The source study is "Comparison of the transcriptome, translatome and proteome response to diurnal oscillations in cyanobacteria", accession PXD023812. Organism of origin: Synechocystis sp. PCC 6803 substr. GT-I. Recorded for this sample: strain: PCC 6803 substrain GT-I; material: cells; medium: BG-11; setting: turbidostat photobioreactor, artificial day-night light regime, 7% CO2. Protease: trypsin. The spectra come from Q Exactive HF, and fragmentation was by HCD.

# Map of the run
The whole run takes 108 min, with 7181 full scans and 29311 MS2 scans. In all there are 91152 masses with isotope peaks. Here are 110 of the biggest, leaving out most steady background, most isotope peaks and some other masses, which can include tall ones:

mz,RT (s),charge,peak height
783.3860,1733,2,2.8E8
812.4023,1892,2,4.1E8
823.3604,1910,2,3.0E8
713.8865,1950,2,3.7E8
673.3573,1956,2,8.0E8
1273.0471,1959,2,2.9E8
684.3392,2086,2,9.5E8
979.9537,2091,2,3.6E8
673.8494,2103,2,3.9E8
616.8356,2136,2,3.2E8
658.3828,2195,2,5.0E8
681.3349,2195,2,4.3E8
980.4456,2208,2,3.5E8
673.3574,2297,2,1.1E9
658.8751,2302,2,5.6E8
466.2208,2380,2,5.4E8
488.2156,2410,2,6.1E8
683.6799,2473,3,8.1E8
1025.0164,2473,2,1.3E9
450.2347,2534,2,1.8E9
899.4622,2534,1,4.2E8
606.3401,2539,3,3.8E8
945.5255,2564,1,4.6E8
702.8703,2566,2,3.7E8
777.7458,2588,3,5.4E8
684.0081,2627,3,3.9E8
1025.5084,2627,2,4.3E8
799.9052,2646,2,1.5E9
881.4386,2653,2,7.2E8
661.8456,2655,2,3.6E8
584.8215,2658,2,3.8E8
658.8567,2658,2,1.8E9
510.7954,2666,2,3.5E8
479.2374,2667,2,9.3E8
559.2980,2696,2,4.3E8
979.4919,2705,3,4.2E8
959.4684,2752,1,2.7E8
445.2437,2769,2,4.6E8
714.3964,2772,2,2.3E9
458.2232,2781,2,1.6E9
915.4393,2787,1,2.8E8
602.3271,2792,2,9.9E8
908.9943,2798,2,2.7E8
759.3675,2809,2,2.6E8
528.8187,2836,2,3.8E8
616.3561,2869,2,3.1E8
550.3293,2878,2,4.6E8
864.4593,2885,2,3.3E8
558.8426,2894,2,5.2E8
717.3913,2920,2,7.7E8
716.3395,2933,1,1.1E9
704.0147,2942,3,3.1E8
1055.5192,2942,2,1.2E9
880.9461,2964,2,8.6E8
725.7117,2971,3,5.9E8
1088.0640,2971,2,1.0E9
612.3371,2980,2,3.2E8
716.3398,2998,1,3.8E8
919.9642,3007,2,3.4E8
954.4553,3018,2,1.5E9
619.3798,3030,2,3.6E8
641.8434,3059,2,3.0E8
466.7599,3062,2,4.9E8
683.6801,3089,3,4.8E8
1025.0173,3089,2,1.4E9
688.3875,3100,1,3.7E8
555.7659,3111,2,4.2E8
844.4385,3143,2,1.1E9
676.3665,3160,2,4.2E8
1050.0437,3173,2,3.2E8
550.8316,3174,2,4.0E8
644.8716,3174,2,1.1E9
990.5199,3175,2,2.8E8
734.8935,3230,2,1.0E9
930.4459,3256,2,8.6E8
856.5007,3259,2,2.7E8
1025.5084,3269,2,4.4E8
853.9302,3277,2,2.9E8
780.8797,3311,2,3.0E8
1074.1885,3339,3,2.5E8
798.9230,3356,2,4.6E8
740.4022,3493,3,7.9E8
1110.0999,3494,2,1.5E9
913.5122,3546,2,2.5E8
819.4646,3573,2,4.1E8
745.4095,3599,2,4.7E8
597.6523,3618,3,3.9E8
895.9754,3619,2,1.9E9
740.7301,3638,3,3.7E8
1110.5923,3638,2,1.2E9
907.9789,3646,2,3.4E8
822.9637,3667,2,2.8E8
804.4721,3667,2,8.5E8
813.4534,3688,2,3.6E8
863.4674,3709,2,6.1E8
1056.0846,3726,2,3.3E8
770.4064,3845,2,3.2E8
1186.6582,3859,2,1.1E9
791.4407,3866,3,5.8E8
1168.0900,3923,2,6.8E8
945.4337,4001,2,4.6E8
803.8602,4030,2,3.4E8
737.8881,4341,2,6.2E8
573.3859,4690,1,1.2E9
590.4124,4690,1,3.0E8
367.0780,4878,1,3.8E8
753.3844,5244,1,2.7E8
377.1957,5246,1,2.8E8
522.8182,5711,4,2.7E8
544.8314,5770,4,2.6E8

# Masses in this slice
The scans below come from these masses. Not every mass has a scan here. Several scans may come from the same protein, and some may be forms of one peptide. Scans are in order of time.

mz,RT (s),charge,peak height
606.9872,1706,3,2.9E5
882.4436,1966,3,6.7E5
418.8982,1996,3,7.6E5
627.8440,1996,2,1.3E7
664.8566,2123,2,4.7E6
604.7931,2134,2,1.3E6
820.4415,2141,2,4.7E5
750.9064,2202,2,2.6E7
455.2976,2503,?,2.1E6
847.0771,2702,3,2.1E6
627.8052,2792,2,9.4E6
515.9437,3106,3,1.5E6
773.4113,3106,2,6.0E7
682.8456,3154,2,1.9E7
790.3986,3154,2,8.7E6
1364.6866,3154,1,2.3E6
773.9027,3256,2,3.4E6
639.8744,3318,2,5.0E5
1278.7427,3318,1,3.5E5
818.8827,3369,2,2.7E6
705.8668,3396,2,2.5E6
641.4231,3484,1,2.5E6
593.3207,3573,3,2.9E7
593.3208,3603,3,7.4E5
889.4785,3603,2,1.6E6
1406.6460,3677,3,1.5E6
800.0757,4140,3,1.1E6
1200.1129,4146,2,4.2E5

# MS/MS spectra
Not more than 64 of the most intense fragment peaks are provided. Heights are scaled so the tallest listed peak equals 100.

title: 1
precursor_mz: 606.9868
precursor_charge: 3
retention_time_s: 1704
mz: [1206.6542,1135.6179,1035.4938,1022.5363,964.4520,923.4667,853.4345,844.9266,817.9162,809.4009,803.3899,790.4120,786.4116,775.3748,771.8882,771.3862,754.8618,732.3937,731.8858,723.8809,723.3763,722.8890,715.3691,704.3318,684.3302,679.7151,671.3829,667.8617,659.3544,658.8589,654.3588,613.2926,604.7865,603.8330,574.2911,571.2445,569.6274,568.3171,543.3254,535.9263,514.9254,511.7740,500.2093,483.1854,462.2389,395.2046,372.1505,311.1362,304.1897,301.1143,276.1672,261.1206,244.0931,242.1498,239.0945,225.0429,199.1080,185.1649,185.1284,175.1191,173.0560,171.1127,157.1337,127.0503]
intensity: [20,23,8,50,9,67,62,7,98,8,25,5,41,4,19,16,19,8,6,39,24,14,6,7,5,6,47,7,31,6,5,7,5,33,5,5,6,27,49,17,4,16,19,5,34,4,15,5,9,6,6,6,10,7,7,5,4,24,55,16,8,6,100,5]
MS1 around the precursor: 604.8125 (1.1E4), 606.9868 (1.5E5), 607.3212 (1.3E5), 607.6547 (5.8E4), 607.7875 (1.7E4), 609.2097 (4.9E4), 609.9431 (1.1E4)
Peaks accounted for:
175.1191 → y(1)
276.1672 → y(2)
543.3254 → y(5)
671.3829 → y(6)
786.4116 → y(7)
923.4667 → y(8)
462.2389 → y(8)++
1022.5363 → y(9)
511.7740 → y(9)++
1135.6179 → y(10)
568.3171 → y(10)++
1206.6542 → y(11)
603.8330 → y(11)++
667.8617 → y(12)++
731.8858 → y(13)++
817.9162 → y(15)++
853.4345 → y(16)++
185.1284 → b(2)
242.1498 → b(3)
613.2926 → b(6)
684.3302 → b(7)
654.3588 → y(6)-NH3
658.8589 → y(12)-H2O++
659.3544 → y(12)-NH3++
722.8890 → y(13)-H2O++
723.3763 → y(13)-NH3++
809.4009 → y(15)-NH3++
844.9266 → y(16)-NH3++
157.1337 → a(2)
171.1127 → internal GI
173.0560 → internal GN(deam)
244.0931 → internal N(deam)Q
301.1143 → internal GN(deam)Q
372.1505 → internal N(deam)QQ
723.8809 → y(13)-NH3++ isotope
732.3937 → y(13)++ isotope
Candidates:
1. LAGN(deam)QQAIVHDQPGITR (90%)
2. LAGNQ(deam)QAIVHDQPGITR (10%)
From: GTPase Der (der, P74120)

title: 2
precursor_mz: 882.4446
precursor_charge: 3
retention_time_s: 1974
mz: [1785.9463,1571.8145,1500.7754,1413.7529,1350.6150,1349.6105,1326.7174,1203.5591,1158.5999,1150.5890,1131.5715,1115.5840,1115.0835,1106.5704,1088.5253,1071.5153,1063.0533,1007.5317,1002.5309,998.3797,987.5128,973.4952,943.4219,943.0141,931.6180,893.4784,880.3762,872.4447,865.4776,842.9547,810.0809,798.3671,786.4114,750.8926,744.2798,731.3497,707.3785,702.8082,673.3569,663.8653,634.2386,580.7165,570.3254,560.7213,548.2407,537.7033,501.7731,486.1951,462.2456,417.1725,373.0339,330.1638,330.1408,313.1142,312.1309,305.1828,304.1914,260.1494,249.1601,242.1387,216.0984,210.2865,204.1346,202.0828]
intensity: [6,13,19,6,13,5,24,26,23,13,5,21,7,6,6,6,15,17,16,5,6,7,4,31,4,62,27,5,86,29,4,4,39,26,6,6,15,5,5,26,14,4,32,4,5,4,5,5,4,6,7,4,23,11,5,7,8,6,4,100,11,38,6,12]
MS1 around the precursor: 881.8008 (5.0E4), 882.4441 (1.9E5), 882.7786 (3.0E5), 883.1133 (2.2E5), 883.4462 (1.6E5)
Peaks accounted for:
204.1346 → y(2)
305.1828 → y(3)
570.3254 → y(6)
865.4776 → y(9)
1002.5309 → y(10)
501.7731 → y(10)++
1326.7174 → y(13)
663.8653 → y(13)++
1413.7529 → y(14)
707.3785 → y(14)++
1500.7754 → y(15)
750.8926 → y(15)++
1571.8145 → y(16)
786.4114 → y(16)++
842.9547 → y(17)++
1785.9463 → y(18)
893.4784 → y(18)++
943.0141 → y(19)++
1007.5317 → y(20)++
1115.0835 → y(22)++
1158.5999 → y(23)++
202.0828 → b(2)
330.1408 → b(3)
417.1725 → b(4)
1063.0533 → y(21)-NH3++
1106.5704 → y(22)-NH3++
312.1309 → b(3)-H2O
313.1142 → b(3)-NH3
486.1951 → b(5)-H2O
744.2798 → b(7)-NH3
943.4219 → b(9)-H2O
216.0984 → internal SQ
330.1638 → internal EVT
462.2456 → internal PQVH
Candidates:
1. NSQSSQEVTLASSPQVHPPTPPATGK (99%)
From: Probable guanosine-3',5'-bis(diphosphate) 3'-pyrophosphohydrolase (spoT, P74007)

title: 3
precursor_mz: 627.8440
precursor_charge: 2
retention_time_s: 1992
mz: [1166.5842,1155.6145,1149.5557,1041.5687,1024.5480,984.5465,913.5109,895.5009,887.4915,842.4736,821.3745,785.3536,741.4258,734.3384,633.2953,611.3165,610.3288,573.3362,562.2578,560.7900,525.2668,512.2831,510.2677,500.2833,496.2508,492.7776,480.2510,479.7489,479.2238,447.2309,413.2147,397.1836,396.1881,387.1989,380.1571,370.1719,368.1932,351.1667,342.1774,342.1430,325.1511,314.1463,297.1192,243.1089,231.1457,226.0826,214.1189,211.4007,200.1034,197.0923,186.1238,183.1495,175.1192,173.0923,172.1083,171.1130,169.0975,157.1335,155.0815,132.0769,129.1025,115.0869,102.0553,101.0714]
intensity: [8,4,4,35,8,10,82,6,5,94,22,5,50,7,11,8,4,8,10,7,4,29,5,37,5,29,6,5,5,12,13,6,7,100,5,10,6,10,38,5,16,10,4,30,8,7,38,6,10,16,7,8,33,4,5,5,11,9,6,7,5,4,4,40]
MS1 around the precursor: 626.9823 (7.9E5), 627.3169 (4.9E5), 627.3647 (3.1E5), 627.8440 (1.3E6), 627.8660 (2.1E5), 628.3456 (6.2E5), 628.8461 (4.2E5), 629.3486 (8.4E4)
Peaks accounted for:
175.1192 → y(1)
387.1989 → y(3)
500.2833 → y(4)
741.4258 → y(6)
842.4736 → y(7)
913.5109 → y(8)
1041.5687 → y(9)
1155.6145 → y(10)
214.1189 → b(2)
342.1774 → b(3)
413.2147 → b(4)
370.1719 → y(3)-NH3
611.3165 → y(5)-NH3
895.5009 → y(8)-H2O
1024.5480 → y(9)-NH3
512.2831 → y(9)-H2O++
197.0923 → b(2)-NH3
325.1511 → b(3)-NH3
396.1881 → b(4)-NH3
496.2508 → b(5)-H2O
186.1238 → a(2)
155.0815 → internal AT-H2O
172.1083 → internal QA-CO
173.0923 → internal AT
200.1034 → internal QA
243.1089 → internal NQ
314.1463 → internal NQA
101.0714 → immonium Q
Candidates:
1. VNQATLQIPDR (99%)
From: Slr0552 protein (slr0552, Q55514)

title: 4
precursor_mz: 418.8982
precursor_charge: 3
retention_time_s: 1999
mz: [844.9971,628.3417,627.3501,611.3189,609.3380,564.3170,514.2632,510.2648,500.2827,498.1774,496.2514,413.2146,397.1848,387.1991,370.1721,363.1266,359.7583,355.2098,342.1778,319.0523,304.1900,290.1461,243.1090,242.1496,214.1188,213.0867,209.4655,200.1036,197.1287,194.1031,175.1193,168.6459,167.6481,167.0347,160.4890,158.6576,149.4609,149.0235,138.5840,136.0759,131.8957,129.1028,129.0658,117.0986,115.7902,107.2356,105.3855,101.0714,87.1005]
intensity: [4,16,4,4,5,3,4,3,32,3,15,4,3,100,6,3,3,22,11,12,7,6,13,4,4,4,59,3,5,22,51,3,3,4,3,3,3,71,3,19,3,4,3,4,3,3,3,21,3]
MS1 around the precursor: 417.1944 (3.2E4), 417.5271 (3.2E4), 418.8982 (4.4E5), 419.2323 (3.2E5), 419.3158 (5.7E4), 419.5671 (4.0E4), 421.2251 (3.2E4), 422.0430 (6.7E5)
The same neutral mass as scan 3, in a different charge state and at about the same time. The peaks in common include that scan's b(2), b(3), b(4), y(1), y(3) and y(4).
Peaks accounted for:
175.1193 → y(1)
290.1461 → y(2)
387.1991 → y(3)
194.1031 → y(3)++
500.2827 → y(4)
628.3417 → y(5)
214.1188 → b(2)
342.1778 → b(3)
413.2146 → b(4)
514.2632 → b(5)
627.3501 → b(6)
370.1721 → y(3)-NH3
611.3189 → y(5)-NH3
496.2514 → b(5)-H2O
609.3380 → b(6)-H2O
200.1036 → internal QA
213.0867 → internal PD
242.1496 → internal LQ
243.1090 → internal NQ
101.0714 → immonium Q
Candidates:
1. VNQATLQIPDR (99%)
From: Slr0552 protein (slr0552, Q55514)

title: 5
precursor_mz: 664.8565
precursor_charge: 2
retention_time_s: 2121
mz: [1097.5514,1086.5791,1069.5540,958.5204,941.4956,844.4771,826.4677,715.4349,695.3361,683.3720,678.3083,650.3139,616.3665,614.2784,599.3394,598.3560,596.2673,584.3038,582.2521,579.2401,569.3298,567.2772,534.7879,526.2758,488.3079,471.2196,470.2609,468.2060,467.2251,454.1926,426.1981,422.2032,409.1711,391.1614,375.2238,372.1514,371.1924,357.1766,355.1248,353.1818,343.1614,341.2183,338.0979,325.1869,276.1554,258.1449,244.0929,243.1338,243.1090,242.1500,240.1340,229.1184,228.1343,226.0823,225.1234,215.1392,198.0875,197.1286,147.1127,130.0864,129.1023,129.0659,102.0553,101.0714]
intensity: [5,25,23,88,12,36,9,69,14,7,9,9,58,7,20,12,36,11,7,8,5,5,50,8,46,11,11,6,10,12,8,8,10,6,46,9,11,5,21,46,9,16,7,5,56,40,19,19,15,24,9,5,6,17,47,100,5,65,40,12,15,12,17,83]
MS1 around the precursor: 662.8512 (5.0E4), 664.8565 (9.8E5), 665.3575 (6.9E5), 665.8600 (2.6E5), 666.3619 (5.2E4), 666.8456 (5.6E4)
Peaks accounted for:
147.1127 → y(1)
276.1554 → y(2)
375.2238 → y(3)
488.3079 → y(4)
616.3665 → y(5)
715.4349 → y(6)
844.4771 → y(7)
958.5204 → y(8)
1086.5791 → y(9)
243.1338 → b(2)
371.1924 → b(3)
614.2784 → b(5)
129.1023 → y(1)-H2O
130.0864 → y(1)-NH3
258.1449 → y(2)-H2O
598.3560 → y(5)-H2O
599.3394 → y(5)-NH3
826.4677 → y(7)-H2O
941.4956 → y(8)-NH3
1069.5540 → y(9)-NH3
534.7879 → y(9)-H2O++
225.1234 → b(2)-H2O
353.1818 → b(3)-H2O
467.2251 → b(4)-H2O
468.2060 → b(4)-NH3
596.2673 → b(5)-H2O
695.3361 → b(6)-H2O
102.0553 → a(1)
215.1392 → a(2)
226.0823 → internal NE-H2O
228.1343 → internal VQ
229.1184 → internal EV
242.1500 → internal LQ
243.1090 → internal QN
244.0929 → internal NE
341.2183 → internal VQL
343.1614 → internal NEV
357.1766 → internal EVQ
372.1514 → internal QNE
470.2609 → internal EVQL
471.2196 → internal QNEV
101.0714 → immonium Q
Candidates:
1. ELQNEVQLVEK (99%)
From: Slr0111 protein (slr0111, Q55887)

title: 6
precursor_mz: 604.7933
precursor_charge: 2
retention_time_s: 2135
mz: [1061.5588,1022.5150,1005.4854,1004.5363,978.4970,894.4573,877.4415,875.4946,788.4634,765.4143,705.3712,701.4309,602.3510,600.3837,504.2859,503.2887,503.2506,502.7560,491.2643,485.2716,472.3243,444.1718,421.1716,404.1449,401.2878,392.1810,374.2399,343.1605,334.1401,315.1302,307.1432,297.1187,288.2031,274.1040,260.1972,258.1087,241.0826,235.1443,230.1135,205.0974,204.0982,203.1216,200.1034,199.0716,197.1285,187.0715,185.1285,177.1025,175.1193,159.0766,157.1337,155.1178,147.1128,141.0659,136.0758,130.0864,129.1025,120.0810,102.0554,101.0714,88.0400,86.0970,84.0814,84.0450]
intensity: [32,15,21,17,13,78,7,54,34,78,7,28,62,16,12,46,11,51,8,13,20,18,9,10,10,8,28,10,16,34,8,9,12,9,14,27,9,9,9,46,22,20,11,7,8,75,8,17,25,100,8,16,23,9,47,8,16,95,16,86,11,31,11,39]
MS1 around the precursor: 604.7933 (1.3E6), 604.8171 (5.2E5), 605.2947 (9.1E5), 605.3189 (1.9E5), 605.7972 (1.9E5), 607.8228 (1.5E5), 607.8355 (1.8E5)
Peaks accounted for:
147.1128 → y(1)
260.1972 → y(2)
374.2399 → y(3)
602.3510 → y(5)
765.4143 → y(6)
894.4573 → y(7)
1022.5150 → y(8)
187.0715 → b(2)
315.1302 → b(3)
444.1718 → b(4)
129.1025 → y(1)-H2O
130.0864 → y(1)-NH3
485.2716 → y(4)-H2O
1005.4854 → y(8)-NH3
502.7560 → y(8)-H2O++
503.2506 → y(8)-NH3++
297.1187 → b(3)-H2O
88.0400 → a(1)
159.0766 → a(2)
200.1034 → internal AQ
230.1135 → internal QE-CO
258.1087 → internal QE
343.1605 → internal VEN
392.1810 → internal EYV
84.0450 → immonium E-H2O
84.0814 → immonium K-NH3
86.0970 → immonium L/I
101.0714 → immonium Q
102.0554 → immonium E
136.0758 → immonium Y
Candidates:
1. DAQEYVENLK (99%)
From: Probable guanosine-3',5'-bis(diphosphate) 3'-pyrophosphohydrolase (spoT, P74007)
Apparently also in the isolation window: FGESSTQALIR (2+), giving y(1) 175.1193, b(2) 205.0974, y(2) 288.2031, b(3) 334.1401, y(3) 401.2878, b(4) 421.1716, y(4) 472.3243, y(5) 600.3837, y(6) 701.4309, y(7) 788.4634, y(8) 875.4946, y(9) 1004.5363, y(10) 1061.5588

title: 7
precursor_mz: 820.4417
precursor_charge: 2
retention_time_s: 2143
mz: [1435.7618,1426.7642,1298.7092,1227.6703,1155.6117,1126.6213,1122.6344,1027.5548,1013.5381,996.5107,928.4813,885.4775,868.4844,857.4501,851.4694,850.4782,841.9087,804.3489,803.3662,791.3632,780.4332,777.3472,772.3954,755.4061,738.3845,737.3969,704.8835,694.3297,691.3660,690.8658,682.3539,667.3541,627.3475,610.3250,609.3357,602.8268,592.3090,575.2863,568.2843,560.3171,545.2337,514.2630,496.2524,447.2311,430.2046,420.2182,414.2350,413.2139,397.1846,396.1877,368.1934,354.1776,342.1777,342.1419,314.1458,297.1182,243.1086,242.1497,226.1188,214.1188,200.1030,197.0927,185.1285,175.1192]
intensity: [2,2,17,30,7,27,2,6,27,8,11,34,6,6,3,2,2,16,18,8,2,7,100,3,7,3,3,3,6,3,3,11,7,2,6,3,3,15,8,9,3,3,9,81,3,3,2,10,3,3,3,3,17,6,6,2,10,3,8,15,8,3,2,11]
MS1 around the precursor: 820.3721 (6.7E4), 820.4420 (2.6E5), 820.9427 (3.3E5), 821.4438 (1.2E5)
Compared with scan 3, this peptide measures about 385.20 Da heavier. The peaks in common include that scan's b(2), b(3) and b(4). Moved by the same mass: that scan's y(1) to 560.3171 (y(5) here), y(3) to 772.3954 (y(7) here), y(4) to 885.4775 (y(8) here), y(6) to 1126.6213 (y(10) here), y(7) to 1227.6703 (y(11) here).
Peaks accounted for:
560.3171 → y(5)
772.3954 → y(7)
885.4775 → y(8)
1013.5381 → y(9)
1126.6213 → y(10)
1227.6703 → y(11)
1298.7092 → y(12)
1426.7642 → y(13)
214.1188 → b(2)
342.1777 → b(3)
413.2139 → b(4)
514.2630 → b(5)
627.3475 → b(6)
755.4061 → b(7)
868.4844 → b(8)
1435.7618 → b(13)
996.5107 → y(9)-NH3
704.8835 → y(13)-H2O++
197.0927 → b(2)-NH3
396.1877 → b(4)-NH3
496.2524 → b(5)-H2O
609.3357 → b(6)-H2O
610.3250 → b(6)-NH3
737.3969 → b(7)-H2O
738.3845 → b(7)-NH3
850.4782 → b(8)-H2O
851.4694 → b(8)-NH3
200.1030 → internal QA
242.1497 → internal LQ
243.1086 → internal NQ
314.1458 → internal NQA
414.2350 → internal QATL
568.2843 → internal PDRQA
667.3541 → internal PDRQAV
Candidates:
1. VNQATLQIPDRQAVS (99%)
From: Slr0552 protein (slr0552, Q55514)

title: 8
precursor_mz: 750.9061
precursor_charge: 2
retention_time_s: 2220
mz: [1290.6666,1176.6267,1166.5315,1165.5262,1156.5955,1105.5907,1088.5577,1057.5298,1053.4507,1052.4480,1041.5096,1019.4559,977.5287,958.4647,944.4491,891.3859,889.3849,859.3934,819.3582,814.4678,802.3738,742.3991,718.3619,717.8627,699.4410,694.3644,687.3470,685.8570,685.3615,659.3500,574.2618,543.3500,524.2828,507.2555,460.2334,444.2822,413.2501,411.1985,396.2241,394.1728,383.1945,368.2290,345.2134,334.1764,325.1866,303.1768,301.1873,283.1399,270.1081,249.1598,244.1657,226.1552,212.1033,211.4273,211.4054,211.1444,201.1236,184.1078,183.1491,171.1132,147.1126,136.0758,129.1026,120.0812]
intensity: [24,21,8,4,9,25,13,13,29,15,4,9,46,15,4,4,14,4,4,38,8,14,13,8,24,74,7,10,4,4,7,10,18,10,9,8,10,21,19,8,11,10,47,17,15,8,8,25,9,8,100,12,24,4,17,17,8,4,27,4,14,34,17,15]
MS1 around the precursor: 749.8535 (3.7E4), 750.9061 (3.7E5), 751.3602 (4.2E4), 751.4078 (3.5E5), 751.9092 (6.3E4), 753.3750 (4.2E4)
Peaks accounted for:
147.1126 → y(1)
244.1657 → y(2)
345.2134 → y(3)
444.2822 → y(4)
543.3500 → y(5)
699.4410 → y(7)
814.4678 → y(8)
977.5287 → y(9)
1105.5907 → y(10)
1176.6267 → y(11)
1290.6666 → y(12)
694.3644 → y(13)++
211.1444 → b(2)
325.1866 → b(3)
396.2241 → b(4)
524.2828 → b(5)
687.3470 → b(6)
802.3738 → b(7)
859.3934 → b(8)
958.4647 → b(9)
1057.5298 → b(10)
1156.5955 → b(11)
129.1026 → y(1)-H2O
226.1552 → y(2)-H2O
1088.5577 → y(10)-NH3
685.3615 → y(13)-H2O++
685.8570 → y(13)-NH3++
507.2555 → b(5)-NH3
183.1491 → a(2)
368.2290 → a(4)
659.3500 → a(6)
742.3991 → prec-NH3++
184.1078 → internal PN-CO
201.1236 → internal VT
212.1033 → internal PN
283.1399 → internal PNA
411.1985 → internal PNAQ
574.2618 → internal PNAQY
136.0758 → immonium Y
Candidates:
1. LPNAQYN(deam)GVVVTPK (99%)
From: Slr0552 protein (slr0552, Q55514)

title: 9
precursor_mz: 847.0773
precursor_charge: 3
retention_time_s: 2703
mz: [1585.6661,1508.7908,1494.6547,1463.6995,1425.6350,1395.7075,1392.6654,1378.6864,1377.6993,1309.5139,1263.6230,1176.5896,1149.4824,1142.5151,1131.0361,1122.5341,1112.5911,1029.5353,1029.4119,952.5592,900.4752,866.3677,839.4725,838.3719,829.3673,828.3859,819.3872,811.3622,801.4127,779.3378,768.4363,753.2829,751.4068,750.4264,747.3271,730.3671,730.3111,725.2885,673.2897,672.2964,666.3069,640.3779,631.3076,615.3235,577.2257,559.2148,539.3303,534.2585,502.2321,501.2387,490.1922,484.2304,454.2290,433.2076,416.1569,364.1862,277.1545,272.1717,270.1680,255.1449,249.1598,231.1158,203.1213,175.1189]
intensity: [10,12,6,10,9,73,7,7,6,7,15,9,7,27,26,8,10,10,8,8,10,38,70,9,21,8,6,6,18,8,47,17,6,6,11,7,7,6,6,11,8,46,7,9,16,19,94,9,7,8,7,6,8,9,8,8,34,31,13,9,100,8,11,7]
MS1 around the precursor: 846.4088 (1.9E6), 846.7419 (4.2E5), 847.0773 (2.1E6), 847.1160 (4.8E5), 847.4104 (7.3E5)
Peaks accounted for:
175.1189 → y(1)
272.1717 → y(2)
539.3303 → y(5)
270.1680 → y(5)++
640.3779 → y(6)
768.4363 → y(7)
839.4725 → y(8)
952.5592 → y(9)
1112.5911 → y(10)
1395.7075 → y(13)
1508.7908 → y(14)
1131.0361 → y(20)++
277.1545 → b(2)
364.1862 → b(3)
1142.5151 → b(9)
1425.6350 → b(12)
1585.6661 → b(13)
255.1449 → y(2)-NH3
750.4264 → y(7)-H2O
751.4068 → y(7)-NH3
1377.6993 → y(13)-H2O
1378.6864 → y(13)-NH3
433.2076 → b(4)-H2O
249.1598 → a(2)
416.1569 → internal DYH
Candidates:
1. YLSSYDYHLPADC(cam)IAQTPAVPR isolated at M+2 (99%)
From: S-adenosylmethionine:tRNA ribosyltransferase-isomerase (queA, Q55850)

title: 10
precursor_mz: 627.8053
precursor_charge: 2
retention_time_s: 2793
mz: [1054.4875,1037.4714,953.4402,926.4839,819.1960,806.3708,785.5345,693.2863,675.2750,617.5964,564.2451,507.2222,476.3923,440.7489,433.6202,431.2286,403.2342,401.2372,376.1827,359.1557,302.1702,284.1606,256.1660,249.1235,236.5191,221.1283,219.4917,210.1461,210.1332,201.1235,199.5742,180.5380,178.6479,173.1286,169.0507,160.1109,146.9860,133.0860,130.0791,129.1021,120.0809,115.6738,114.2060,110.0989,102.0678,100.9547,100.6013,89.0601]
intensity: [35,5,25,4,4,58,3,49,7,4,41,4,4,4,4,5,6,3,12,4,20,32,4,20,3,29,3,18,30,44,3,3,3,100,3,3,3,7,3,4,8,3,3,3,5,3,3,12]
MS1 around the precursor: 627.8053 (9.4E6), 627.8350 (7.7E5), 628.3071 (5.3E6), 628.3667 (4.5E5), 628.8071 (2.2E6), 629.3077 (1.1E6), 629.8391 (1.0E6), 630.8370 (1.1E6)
Peaks accounted for:
376.1827 → y(3)
507.2222 → y(4)
564.2451 → y(5)
693.2863 → y(6)
806.3708 → y(7)
953.4402 → y(8)
1054.4875 → y(9)
201.1235 → b(2)
302.1702 → b(3)
129.1021 → y(1)-H2O
359.1557 → y(3)-NH3
675.2750 → y(6)-H2O
284.1606 → b(3)-H2O
431.2286 → b(4)-H2O
173.1286 → a(2)
221.1283 → internal TF-CO
249.1235 → internal TF
120.0809 → immonium F
Candidates:
1. SLTFLEGMNDK (99%)
From: Slr0552 protein (slr0552, Q55514)

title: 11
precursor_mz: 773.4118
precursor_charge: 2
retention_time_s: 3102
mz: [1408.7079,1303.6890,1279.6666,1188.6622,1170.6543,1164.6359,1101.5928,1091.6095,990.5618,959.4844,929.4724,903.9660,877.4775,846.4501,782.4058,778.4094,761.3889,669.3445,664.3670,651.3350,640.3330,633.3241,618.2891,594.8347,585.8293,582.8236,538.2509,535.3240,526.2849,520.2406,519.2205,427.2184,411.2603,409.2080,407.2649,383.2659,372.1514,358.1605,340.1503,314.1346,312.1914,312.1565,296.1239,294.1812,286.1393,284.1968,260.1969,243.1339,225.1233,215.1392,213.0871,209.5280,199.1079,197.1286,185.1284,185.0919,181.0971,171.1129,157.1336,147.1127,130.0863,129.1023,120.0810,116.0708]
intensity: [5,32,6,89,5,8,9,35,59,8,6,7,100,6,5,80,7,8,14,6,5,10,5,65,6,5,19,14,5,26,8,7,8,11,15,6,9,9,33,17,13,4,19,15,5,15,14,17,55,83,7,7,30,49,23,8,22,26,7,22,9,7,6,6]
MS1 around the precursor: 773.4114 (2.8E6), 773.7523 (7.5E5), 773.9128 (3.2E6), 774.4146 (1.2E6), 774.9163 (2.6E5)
Peaks accounted for:
147.1127 → y(1)
260.1969 → y(2)
407.2649 → y(3)
535.3240 → y(4)
664.3670 → y(5)
778.4094 → y(6)
877.4775 → y(7)
990.5618 → y(8)
1091.6095 → y(9)
1188.6622 → y(10)
594.8347 → y(10)++
1303.6890 → y(11)
243.1339 → b(2)
358.1605 → b(3)
669.3445 → b(6)
129.1023 → y(1)-H2O
130.0863 → y(1)-NH3
761.3889 → y(6)-NH3
1170.6543 → y(10)-H2O
585.8293 → y(10)-H2O++
225.1233 → b(2)-H2O
340.1503 → b(3)-H2O
538.2509 → b(5)-H2O
651.3350 → b(6)-H2O
215.1392 → a(2)
171.1129 → internal PT-CO
181.0971 → internal PT-H2O
185.0919 → internal DP-CO
199.1079 → internal PT
213.0871 → internal DP
294.1812 → internal PTL-H2O
296.1239 → internal DPT-H2O
312.1914 → internal PTL
314.1346 → internal DPT
372.1514 → internal NEQ
411.2603 → internal PTLV
427.2184 → internal LDPT
519.2205 → internal NEQF
120.0810 → immonium F
Candidates:
1. ELDPTLVNEQFLK (99%)
From: Slr0552 protein (slr0552, Q55514)

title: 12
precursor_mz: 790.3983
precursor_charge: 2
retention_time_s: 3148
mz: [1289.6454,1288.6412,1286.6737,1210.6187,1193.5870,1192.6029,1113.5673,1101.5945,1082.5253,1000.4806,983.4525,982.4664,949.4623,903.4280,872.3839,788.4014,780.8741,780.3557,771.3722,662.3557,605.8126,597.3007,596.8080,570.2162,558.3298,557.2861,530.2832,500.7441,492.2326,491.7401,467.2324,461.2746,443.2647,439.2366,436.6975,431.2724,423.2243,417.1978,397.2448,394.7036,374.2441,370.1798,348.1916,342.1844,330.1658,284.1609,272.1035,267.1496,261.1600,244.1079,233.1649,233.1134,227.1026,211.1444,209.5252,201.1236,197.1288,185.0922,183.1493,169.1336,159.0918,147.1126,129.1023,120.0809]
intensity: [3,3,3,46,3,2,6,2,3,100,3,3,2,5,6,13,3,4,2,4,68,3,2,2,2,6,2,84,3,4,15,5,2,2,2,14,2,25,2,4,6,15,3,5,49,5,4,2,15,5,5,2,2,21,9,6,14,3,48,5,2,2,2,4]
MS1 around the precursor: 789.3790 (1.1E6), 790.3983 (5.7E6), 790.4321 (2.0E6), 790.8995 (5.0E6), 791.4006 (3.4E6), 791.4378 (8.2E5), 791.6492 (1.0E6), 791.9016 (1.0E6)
Peaks accounted for:
147.1126 → y(1)
431.2724 → y(4)
788.4014 → y(7)
394.7036 → y(7)++
903.4280 → y(8)
1000.4806 → y(9)
500.7441 → y(9)++
1113.5673 → y(10)
557.2861 → y(10)++
1210.6187 → y(11)
605.8126 → y(11)++
662.3557 → y(12)++
370.1798 → b(3)
467.2324 → b(4)
129.1023 → y(1)-H2O
771.3722 → y(7)-NH3
982.4664 → y(9)-H2O
983.4525 → y(9)-NH3
491.7401 → y(9)-H2O++
492.2326 → y(9)-NH3++
1192.6029 → y(11)-H2O
1193.5870 → y(11)-NH3
596.8080 → y(11)-H2O++
597.3007 → y(11)-NH3++
342.1844 → a(3)
439.2366 → a(4)
183.1493 → internal IP-CO
211.1444 → internal IP
423.2243 → internal PLPD
570.2162 → internal PDQND
Candidates:
1. C(pyrocam)LIPLPDQNDGARK (75%)
From: Slr0552 protein (slr0552, Q55514), if the peptide is right

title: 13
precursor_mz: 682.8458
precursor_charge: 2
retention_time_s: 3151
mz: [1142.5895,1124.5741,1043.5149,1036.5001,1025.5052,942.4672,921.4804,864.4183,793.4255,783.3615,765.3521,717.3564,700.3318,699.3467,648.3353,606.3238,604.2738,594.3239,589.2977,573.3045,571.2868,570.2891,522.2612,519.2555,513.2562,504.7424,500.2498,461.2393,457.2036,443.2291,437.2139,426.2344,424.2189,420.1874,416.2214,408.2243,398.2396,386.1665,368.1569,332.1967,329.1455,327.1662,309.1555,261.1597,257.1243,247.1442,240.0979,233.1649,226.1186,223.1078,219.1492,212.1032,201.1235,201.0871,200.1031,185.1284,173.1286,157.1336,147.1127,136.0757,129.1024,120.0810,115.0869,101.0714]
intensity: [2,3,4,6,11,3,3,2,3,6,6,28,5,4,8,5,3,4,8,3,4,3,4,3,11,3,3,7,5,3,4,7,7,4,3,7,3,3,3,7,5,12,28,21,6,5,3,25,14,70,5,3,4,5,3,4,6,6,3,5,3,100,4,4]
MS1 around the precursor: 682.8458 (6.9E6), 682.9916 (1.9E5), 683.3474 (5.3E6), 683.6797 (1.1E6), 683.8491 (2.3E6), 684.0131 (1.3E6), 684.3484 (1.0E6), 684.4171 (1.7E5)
Peaks accounted for:
223.1078 → y(2)
648.3353 → y(6)
261.1597 → b(2)
332.1967 → b(3)
461.2393 → b(4)
589.2977 → b(5)
717.3564 → b(6)
942.4672 → b(8)
1043.5149 → b(9)
1142.5895 → b(10)
443.2291 → b(4)-H2O
571.2868 → b(5)-H2O
699.3467 → b(6)-H2O
700.3318 → b(6)-NH3
1025.5052 → b(9)-H2O
1124.5741 → b(10)-H2O
233.1649 → a(2)
157.1336 → internal LA-CO
173.1286 → internal TV-CO
185.1284 → internal LA
201.0871 → internal AE
201.1235 → internal TV
219.1492 → internal VF-CO
226.1186 → internal QP
247.1442 → internal VF
257.1243 → internal QQ
309.1555 → internal PQT-H2O
327.1662 → internal PQT
329.1455 → internal AEQ
368.1569 → internal EQQ-H2O
386.1665 → internal EQQ
426.2344 → internal PQTV
457.2036 → internal AEQQ
573.3045 → internal PQTVF
101.0714 → immonium Q
120.0810 → immonium F
Candidates:
1. FLAEQQPQTVFG (99%)
From: Slr0552 protein (slr0552, Q55514)

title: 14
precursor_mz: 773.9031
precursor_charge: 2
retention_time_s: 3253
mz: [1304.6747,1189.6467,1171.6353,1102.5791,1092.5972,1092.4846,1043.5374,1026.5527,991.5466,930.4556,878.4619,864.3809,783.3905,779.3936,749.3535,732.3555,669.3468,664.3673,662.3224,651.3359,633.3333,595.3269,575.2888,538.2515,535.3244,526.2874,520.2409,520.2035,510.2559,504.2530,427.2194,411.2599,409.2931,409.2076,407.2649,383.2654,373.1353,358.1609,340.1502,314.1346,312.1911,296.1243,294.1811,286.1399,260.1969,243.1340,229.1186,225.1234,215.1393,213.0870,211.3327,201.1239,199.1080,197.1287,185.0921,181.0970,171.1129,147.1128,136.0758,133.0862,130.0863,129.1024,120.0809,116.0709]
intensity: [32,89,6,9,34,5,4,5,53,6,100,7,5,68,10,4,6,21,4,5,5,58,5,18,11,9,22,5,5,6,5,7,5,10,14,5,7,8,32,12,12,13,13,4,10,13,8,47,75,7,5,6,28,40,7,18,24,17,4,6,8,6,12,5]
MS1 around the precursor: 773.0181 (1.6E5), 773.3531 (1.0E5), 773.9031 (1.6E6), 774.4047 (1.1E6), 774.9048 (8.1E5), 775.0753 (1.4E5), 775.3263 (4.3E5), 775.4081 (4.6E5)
Compared with scan 11, the neutral mass is about 0.98 Da heavier. Recurring here: that scan's b(2), b(3), b(6), y(1), y(2), y(3), y(4) and y(5). Shifted by that mass: scan 11's y(6) to 779.3936, y(7) to 878.4619, y(8) to 991.5466, y(9) to 1092.5972, y(10) to 1189.6467.
Peaks accounted for:
147.1128 → y(1)
260.1969 → y(2)
407.2649 → y(3)
535.3244 → y(4)
664.3673 → y(5)
779.3936 → y(6)
878.4619 → y(7)
991.5466 → y(8)
1092.5972 → y(9)
1189.6467 → y(10)
595.3269 → y(10)++
1304.6747 → y(11)
243.1340 → b(2)
358.1609 → b(3)
669.3468 → b(6)
129.1024 → y(1)-H2O
130.0863 → y(1)-NH3
1171.6353 → y(10)-H2O
225.1234 → b(2)-H2O
340.1502 → b(3)-H2O
538.2515 → b(5)-H2O
651.3359 → b(6)-H2O
215.1393 → a(2)
171.1129 → internal PT-CO
181.0970 → internal PT-H2O
185.0921 → internal DP-CO
199.1080 → internal PT
201.1239 → internal LD-CO
213.0870 → internal DP
229.1186 → internal LD
294.1811 → internal PTL-H2O
296.1243 → internal DPT-H2O
312.1911 → internal PTL
314.1346 → internal DPT
373.1353 → internal N(deam)EQ
411.2599 → internal PTLV
427.2194 → internal LDPT
520.2035 → internal N(deam)EQF
526.2874 → internal PTLVN(deam)
120.0809 → immonium F
Candidates:
1. ELDPTLVN(deam)EQFLK (99%)
From: Slr0552 protein (slr0552, Q55514)

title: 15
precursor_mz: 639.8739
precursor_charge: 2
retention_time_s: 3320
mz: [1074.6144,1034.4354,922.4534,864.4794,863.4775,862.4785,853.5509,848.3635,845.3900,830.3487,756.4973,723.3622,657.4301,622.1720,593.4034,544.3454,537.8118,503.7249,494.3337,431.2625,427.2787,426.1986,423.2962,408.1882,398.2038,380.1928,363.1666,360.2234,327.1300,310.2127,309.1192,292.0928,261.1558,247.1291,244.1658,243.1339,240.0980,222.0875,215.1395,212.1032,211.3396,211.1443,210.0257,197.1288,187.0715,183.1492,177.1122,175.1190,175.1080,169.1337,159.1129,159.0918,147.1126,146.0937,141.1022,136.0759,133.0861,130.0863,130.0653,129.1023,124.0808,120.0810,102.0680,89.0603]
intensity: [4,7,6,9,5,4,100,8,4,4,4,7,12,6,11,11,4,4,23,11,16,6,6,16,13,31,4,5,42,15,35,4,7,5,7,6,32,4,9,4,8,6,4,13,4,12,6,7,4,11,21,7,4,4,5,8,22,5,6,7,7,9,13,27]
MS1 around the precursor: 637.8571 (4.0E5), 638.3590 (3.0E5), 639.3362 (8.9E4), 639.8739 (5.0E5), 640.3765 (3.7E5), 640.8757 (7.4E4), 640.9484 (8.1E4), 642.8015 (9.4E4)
Peaks accounted for:
147.1126 → y(1)
261.1558 → y(2)
360.2234 → y(3)
431.2625 → y(4)
544.3454 → y(5)
657.4301 → y(6)
756.4973 → y(7)
853.5509 → y(8)
427.2787 → y(8)++
240.0980 → b(2)
327.1300 → b(3)
426.1986 → b(4)
129.1023 → y(1)-H2O
130.0863 → y(1)-NH3
222.0875 → b(2)-H2O
309.1192 → b(3)-H2O
408.1882 → b(4)-H2O
212.1032 → a(2)
398.2038 → a(4)
169.1337 → internal VP-CO
197.1288 → internal VP
310.2127 → internal PVI
423.2962 → internal PVIL
494.3337 → internal PVILA
593.4034 → internal PVILAV
Candidates:
1. (pyro)-QQSVPVILAVNK (99%)
From: GTPase Der (der, P74120)

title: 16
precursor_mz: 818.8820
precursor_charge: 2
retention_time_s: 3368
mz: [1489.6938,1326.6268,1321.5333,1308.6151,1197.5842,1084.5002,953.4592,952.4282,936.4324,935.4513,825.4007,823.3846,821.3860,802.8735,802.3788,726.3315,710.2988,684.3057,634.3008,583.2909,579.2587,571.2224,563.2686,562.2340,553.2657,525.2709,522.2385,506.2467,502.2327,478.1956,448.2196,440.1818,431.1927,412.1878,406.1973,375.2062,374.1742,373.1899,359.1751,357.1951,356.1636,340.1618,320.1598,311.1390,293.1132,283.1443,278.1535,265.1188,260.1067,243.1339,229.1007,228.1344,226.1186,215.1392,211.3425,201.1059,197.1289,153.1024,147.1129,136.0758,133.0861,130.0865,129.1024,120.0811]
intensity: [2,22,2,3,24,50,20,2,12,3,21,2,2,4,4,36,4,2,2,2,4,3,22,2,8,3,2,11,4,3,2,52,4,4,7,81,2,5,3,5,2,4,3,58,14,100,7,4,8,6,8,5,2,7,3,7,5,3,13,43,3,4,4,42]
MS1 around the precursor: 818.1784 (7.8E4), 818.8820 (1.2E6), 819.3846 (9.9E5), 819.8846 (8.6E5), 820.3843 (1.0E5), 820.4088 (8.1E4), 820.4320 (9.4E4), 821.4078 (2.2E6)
Peaks accounted for:
147.1129 → y(1)
278.1535 → y(2)
375.2062 → y(3)
506.2467 → y(4)
563.2686 → y(5)
726.3315 → y(6)
825.4007 → y(7)
953.4592 → y(8)
1084.5002 → y(9)
1197.5842 → y(10)
1326.6268 → y(11)
1489.6938 → y(12)
311.1390 → b(2)
440.1818 → b(3)
553.2657 → b(4)
684.3057 → b(5)
129.1024 → y(1)-H2O
130.0865 → y(1)-NH3
357.1951 → y(3)-H2O
936.4324 → y(8)-NH3
1308.6151 → y(11)-H2O
283.1443 → a(2)
412.1878 → a(3)
525.2709 → a(4)
201.1059 → internal MP-CO
215.1392 → internal EI-CO
228.1344 → internal QV
229.1007 → internal MP
243.1339 → internal EI
260.1067 → internal MQ
265.1188 → internal YE-CO
293.1132 → internal YE
320.1598 → internal VYG
356.1636 → internal EIM-H2O
359.1751 → internal MQV
373.1899 → internal IMQ
374.1742 → internal EIM
406.1973 → internal YEI
448.2196 → internal QVYG
502.2327 → internal EIMQ
522.2385 → internal MQVY
120.0811 → immonium F
136.0758 → immonium Y
Candidates:
1. FYEIMQVYGMPMK (99%)
From: Cyanate hydratase (cynS, Q55367)

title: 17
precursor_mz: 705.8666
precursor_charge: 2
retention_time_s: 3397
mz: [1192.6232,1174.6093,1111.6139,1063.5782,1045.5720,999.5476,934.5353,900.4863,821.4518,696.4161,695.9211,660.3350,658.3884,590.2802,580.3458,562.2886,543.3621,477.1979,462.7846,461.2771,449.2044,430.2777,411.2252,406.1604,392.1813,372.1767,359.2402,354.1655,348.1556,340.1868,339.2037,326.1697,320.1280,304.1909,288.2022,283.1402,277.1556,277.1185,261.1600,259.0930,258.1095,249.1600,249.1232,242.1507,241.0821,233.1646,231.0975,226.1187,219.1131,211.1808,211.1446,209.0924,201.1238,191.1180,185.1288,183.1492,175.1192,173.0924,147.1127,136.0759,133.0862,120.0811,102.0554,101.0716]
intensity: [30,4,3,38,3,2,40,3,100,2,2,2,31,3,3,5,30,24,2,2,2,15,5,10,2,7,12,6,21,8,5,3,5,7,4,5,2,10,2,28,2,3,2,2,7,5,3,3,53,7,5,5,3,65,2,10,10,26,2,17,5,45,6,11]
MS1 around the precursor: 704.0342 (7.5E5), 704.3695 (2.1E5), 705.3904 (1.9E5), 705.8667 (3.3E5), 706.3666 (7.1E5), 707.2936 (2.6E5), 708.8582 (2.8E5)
Peaks accounted for:
175.1192 → y(1)
288.2022 → y(2)
359.2402 → y(3)
430.2777 → y(4)
543.3621 → y(5)
658.3884 → y(6)
821.4518 → y(7)
411.2252 → y(7)++
934.5353 → y(8)
1063.5782 → y(9)
1192.6232 → y(10)
219.1131 → b(2)
348.1556 → b(3)
477.1979 → b(4)
590.2802 → b(5)
1045.5720 → y(9)-H2O
1174.6093 → y(10)-H2O
191.1180 → a(2)
449.2044 → a(4)
562.2886 → a(5)
185.1288 → internal IA
231.0975 → internal EE-CO
241.0821 → internal EE-H2O
249.1232 → internal FE-CO
249.1600 → internal IY-CO
259.0930 → internal EE
277.1185 → internal FE
277.1556 → internal IY
354.1655 → internal EEI-H2O
372.1767 → internal EEI
392.1813 → internal IYD
406.1604 → internal FEE
102.0554 → immonium E
120.0811 → immonium F
136.0759 → immonium Y
Candidates:
1. AFEEIYDIAALR (99%)
From: Probable guanosine-3',5'-bis(diphosphate) 3'-pyrophosphohydrolase (spoT, P74007)

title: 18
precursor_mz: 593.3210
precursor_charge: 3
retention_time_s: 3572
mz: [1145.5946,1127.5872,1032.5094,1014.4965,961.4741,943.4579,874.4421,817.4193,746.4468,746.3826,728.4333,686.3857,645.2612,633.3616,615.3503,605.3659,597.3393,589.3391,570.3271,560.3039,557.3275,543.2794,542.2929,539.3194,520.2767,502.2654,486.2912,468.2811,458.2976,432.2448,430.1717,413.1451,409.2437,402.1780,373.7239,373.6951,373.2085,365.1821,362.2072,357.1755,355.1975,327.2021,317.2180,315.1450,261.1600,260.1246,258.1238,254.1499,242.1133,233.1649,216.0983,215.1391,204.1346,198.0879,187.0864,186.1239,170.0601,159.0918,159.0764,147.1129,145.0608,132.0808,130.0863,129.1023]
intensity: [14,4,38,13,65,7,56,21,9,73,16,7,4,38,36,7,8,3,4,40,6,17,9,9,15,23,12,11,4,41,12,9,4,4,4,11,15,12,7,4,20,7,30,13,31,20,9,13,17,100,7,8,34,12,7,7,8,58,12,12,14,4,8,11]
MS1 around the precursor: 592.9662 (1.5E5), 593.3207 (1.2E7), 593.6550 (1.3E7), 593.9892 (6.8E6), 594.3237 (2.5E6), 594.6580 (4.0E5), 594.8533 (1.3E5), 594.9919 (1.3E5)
Peaks accounted for:
147.1129 → y(1)
204.1346 → y(2)
317.2180 → y(3)
432.2448 → y(4)
560.3039 → y(5)
746.3826 → y(6)
373.6951 → y(6)++
817.4193 → y(7)
874.4421 → y(8)
961.4741 → y(9)
1032.5094 → y(10)
1145.5946 → y(11)
261.1600 → b(2)
362.2072 → b(3)
520.2767 → b(5)
633.3616 → b(6)
746.4468 → b(7)
129.1023 → y(1)-H2O
130.0863 → y(1)-NH3
186.1239 → y(2)-H2O
542.2929 → y(5)-H2O
543.2794 → y(5)-NH3
365.1821 → y(6)-NH3++
943.4579 → y(9)-H2O
1014.4965 → y(10)-H2O
1127.5872 → y(11)-H2O
502.2654 → b(5)-H2O
615.3503 → b(6)-H2O
728.4333 → b(7)-H2O
233.1649 → a(2)
605.3659 → a(6)
145.0608 → internal SG
159.0764 → internal TG
198.0879 → internal ASG-H2O
215.1391 → internal IT
216.0983 → internal ASG
242.1133 → internal TGT-H2O
258.1238 → internal AW
260.1246 → internal TGT
315.1450 → internal WQ
357.1755 → internal QDL
373.2085 → internal ITGT
402.1780 → internal SGAW
430.1717 → internal WQD
159.0918 → immonium W
Candidates:
1. FITGTLLASGAWQDLGK (99%)
From: Slr0552 protein (slr0552, Q55514)

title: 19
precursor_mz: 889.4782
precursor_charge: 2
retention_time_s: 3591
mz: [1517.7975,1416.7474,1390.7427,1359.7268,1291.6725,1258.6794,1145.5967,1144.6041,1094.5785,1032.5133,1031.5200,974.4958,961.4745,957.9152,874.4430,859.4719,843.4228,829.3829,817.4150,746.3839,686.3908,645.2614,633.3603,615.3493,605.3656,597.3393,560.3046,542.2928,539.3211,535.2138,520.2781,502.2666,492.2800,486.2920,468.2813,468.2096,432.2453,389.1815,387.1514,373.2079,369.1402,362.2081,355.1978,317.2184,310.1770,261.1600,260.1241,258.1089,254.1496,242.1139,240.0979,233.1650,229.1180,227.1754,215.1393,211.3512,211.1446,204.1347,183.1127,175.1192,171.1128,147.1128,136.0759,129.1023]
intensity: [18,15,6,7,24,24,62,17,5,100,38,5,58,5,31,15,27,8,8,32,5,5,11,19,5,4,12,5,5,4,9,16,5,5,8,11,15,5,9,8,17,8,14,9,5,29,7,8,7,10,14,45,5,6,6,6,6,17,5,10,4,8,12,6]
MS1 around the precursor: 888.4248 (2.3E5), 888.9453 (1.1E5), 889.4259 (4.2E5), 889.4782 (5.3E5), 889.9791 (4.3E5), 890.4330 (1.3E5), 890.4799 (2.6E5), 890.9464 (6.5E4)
The same neutral mass as scan 18, in a different charge state and at about the same time. Recurring here: scan 18's y(4), y(5), y(6), y(7), y(8), y(9), y(10) and y(11).
Peaks accounted for:
147.1128 → y(1)
204.1347 → y(2)
317.2184 → y(3)
432.2453 → y(4)
560.3046 → y(5)
746.3839 → y(6)
817.4150 → y(7)
874.4430 → y(8)
961.4745 → y(9)
1032.5133 → y(10)
1145.5967 → y(11)
1258.6794 → y(12)
1359.7268 → y(13)
1416.7474 → y(14)
1517.7975 → y(15)
261.1600 → b(2)
362.2081 → b(3)
520.2781 → b(5)
633.3603 → b(6)
129.1023 → y(1)-H2O
542.2928 → y(5)-H2O
502.2666 → b(5)-H2O
615.3493 → b(6)-H2O
233.1650 → a(2)
492.2800 → a(5)
605.3656 → a(6)
171.1128 → internal LG
215.1393 → internal IT
227.1754 → internal LL
229.1180 → internal DL
242.1139 → internal TGT-H2O
260.1241 → internal TGT
373.2079 → internal ITGT
Candidates:
1. FITGTLLASGAWQDLGK (99%)
From: Slr0552 protein (slr0552, Q55514)
Apparently also in the isolation window: EQEVFIGDLPLMTER (2+), giving y(1) 175.1192, b(2) 258.1089, b(3) 387.1514, y(7) 859.4719, y(8) 974.4958, y(9) 1031.5200, y(10) 1144.6041, y(11) 1291.6725, y(12) 1390.7427

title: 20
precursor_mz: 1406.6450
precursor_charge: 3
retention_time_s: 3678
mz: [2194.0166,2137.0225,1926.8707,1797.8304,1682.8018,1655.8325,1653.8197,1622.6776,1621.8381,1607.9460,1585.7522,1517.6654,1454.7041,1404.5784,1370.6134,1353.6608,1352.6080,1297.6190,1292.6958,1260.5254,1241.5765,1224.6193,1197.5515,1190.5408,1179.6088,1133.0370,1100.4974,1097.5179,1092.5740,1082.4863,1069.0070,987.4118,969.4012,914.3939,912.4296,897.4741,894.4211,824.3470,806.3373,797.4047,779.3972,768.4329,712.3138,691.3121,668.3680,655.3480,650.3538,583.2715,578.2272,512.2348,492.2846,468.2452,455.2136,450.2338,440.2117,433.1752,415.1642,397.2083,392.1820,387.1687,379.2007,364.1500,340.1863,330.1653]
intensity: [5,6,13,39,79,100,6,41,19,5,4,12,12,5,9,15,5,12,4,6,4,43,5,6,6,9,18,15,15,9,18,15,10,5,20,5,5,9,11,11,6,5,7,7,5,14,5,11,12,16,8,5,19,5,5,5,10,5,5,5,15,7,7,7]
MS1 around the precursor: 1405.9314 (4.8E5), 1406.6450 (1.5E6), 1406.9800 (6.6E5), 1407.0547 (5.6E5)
Peaks accounted for: none made
Candidates: unknown

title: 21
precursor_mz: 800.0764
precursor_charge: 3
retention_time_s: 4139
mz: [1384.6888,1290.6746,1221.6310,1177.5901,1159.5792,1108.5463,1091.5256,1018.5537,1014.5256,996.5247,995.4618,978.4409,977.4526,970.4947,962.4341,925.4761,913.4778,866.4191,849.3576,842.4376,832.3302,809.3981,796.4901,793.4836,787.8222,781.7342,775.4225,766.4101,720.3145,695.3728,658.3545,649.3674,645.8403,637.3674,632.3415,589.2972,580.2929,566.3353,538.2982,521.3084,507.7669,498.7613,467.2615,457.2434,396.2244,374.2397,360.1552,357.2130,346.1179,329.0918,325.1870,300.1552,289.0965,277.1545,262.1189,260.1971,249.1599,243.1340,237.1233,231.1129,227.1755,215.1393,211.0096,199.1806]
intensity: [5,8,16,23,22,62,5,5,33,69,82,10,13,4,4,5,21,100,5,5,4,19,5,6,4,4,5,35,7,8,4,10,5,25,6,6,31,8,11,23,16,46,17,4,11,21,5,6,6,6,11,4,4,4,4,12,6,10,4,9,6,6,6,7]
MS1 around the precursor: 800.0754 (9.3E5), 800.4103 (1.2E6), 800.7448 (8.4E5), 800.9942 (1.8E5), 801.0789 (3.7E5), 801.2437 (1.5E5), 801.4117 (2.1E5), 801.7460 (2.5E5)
Peaks accounted for:
260.1971 → y(2)
374.2397 → y(3)
521.3084 → y(4)
649.3674 → y(5)
325.1870 → y(5)++
809.3981 → y(6)
866.4191 → y(7)
995.4618 → y(8)
1108.5463 → y(9)
1221.6310 → y(10)
1384.6888 → y(11)
396.2244 → b(4)
467.2615 → b(5)
538.2982 → b(6)
637.3674 → b(7)
766.4101 → b(8)
913.4778 → b(9)
1014.5256 → b(10)
1177.5901 → b(11)
1290.6746 → b(12)
357.2130 → y(3)-NH3
632.3415 → y(5)-NH3
977.4526 → y(8)-H2O
978.4409 → y(8)-NH3
1091.5256 → y(9)-NH3
996.5247 → b(10)-H2O
1159.5792 → b(11)-H2O
199.1806 → internal LL-CO
215.1393 → internal LE-CO
227.1755 → internal LL
243.1340 → internal LE
249.1599 → internal YL-CO
262.1189 → internal FN
277.1545 → internal YL
289.0965 → internal C(cam)Q
300.1552 → internal AVE
346.1179 → internal GC(cam)Q
Candidates:
1. APVQAAVEFTYLLEGC(cam)QFNLK (98%)
From: Slr0552 protein (slr0552, Q55514)

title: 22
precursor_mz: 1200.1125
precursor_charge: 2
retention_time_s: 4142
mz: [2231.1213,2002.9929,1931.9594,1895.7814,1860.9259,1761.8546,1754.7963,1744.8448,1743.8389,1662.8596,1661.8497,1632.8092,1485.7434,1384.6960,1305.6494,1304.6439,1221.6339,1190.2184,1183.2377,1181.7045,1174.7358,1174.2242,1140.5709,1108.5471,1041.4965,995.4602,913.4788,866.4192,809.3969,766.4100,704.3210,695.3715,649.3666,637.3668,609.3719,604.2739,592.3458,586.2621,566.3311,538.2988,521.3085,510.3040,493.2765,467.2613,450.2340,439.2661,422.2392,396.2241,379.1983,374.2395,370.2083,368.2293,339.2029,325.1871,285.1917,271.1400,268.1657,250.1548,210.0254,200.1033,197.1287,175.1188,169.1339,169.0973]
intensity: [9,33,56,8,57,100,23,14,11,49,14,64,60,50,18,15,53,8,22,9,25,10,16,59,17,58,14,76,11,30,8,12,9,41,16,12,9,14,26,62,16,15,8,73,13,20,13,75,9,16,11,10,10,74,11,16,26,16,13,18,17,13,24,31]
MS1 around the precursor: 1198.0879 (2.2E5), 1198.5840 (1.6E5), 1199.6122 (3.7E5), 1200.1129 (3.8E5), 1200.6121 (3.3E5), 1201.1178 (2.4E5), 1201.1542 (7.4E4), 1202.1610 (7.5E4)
Peaks accounted for:
374.2395 → y(3)
521.3085 → y(4)
649.3666 → y(5)
809.3969 → y(6)
866.4192 → y(7)
995.4602 → y(8)
1108.5471 → y(9)
1221.6339 → y(10)
1384.6960 → y(11)
1485.7434 → y(12)
1632.8092 → y(13)
1761.8546 → y(14)
1860.9259 → y(15)
1931.9594 → y(16)
2002.9929 → y(17)
169.0973 → b(2)
268.1657 → b(3)
396.2241 → b(4)
467.2613 → b(5)
538.2988 → b(6)
637.3668 → b(7)
766.4100 → b(8)
913.4788 → b(9)
1743.8389 → y(14)-H2O
250.1548 → b(3)-H2O
379.1983 → b(4)-NH3
450.2340 → b(5)-NH3
368.2293 → a(4)
439.2661 → a(5)
510.3040 → a(6)
609.3719 → a(7)
169.1339 → internal PV-CO
197.1287 → internal PV
200.1033 → internal QA
271.1400 → internal QAA
325.1871 → internal PVQ
370.2083 → internal VQAA
566.3311 → internal PVQAAV
1744.8448 → y(14)-H2O isotope
Candidates:
1. APVQAAVEFTYLLEGC(cam)QFNLK isolated at M+1 (99%)
From: Slr0552 protein (slr0552, Q55514)

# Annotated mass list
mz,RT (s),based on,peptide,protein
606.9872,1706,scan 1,LAGN(deam)QQAIVHDQPGITR (site uncertain),der
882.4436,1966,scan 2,NSQSSQEVTLASSPQVHPPTPPATGK,spoT
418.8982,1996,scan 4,VNQATLQIPDR,Slr0552 protein (Q55514)
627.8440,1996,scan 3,VNQATLQIPDR,Slr0552 protein (Q55514)
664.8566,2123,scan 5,ELQNEVQLVEK,Slr0111 protein (Q55887)
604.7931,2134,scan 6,DAQEYVENLK,spoT
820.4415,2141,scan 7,VNQATLQIPDRQAVS,Slr0552 protein (Q55514)
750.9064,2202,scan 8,LPNAQYN(deam)GVVVTPK,Slr0552 protein (Q55514)
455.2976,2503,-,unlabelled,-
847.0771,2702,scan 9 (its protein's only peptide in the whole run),YLSSYDYHLPADC(cam)IAQTPAVPR isolated at M+2,queA (rests on one peptide)
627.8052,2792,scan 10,SLTFLEGMNDK,Slr0552 protein (Q55514)
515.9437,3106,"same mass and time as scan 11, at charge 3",ELDPTLVNEQFLK,Slr0552 protein (Q55514)
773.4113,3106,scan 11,ELDPTLVNEQFLK,Slr0552 protein (Q55514)
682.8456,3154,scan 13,FLAEQQPQTVFG,Slr0552 protein (Q55514)
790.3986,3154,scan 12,C(pyrocam)LIPLPDQNDGARK (uncertain),"Slr0552 protein (Q55514), if the peptide is right"
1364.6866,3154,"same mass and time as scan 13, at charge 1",FLAEQQPQTVFG,Slr0552 protein (Q55514)
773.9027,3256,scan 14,ELDPTLVN(deam)EQFLK,Slr0552 protein (Q55514)
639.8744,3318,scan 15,(pyro)-QQSVPVILAVNK,der
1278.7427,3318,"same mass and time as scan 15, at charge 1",(pyro)-QQSVPVILAVNK,der
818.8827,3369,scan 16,FYEIMQVYGMPMK,cynS
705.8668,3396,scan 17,AFEEIYDIAALR,spoT
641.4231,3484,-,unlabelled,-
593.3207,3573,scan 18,FITGTLLASGAWQDLGK,Slr0552 protein (Q55514)
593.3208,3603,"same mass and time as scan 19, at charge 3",FITGTLLASGAWQDLGK,Slr0552 protein (Q55514)
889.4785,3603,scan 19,FITGTLLASGAWQDLGK,Slr0552 protein (Q55514)
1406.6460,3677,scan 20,unlabelled,-
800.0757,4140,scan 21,APVQAAVEFTYLLEGC(cam)QFNLK,Slr0552 protein (Q55514)
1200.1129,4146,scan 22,APVQAAVEFTYLLEGC(cam)QFNLK isolated at M+1,Slr0552 protein (Q55514)

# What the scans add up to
- Scans 1 and 15: 2 peptides of GTPase Der (der, P74120). These scans cover residues 23-39 and 110-121 of its 452 residues.
- Scans 2, 6 and 17: 3 peptides of Probable guanosine-3',5'-bis(diphosphate) 3'-pyrophosphohydrolase (spoT, P74007). These scans cover residues 285-296, 406-415 and 586-611 of its 760 residues.
- Scans 3, 4, 7, 8, 10, 11, 13, 14, 18, 19, 21 and 22: 8 peptides of Slr0552 protein (slr0552, Q55514). These scans cover residues 29-41, 79-89, 107-120, 135-187 and 233-244 of its 244 residues. Scan 12 may belong here too.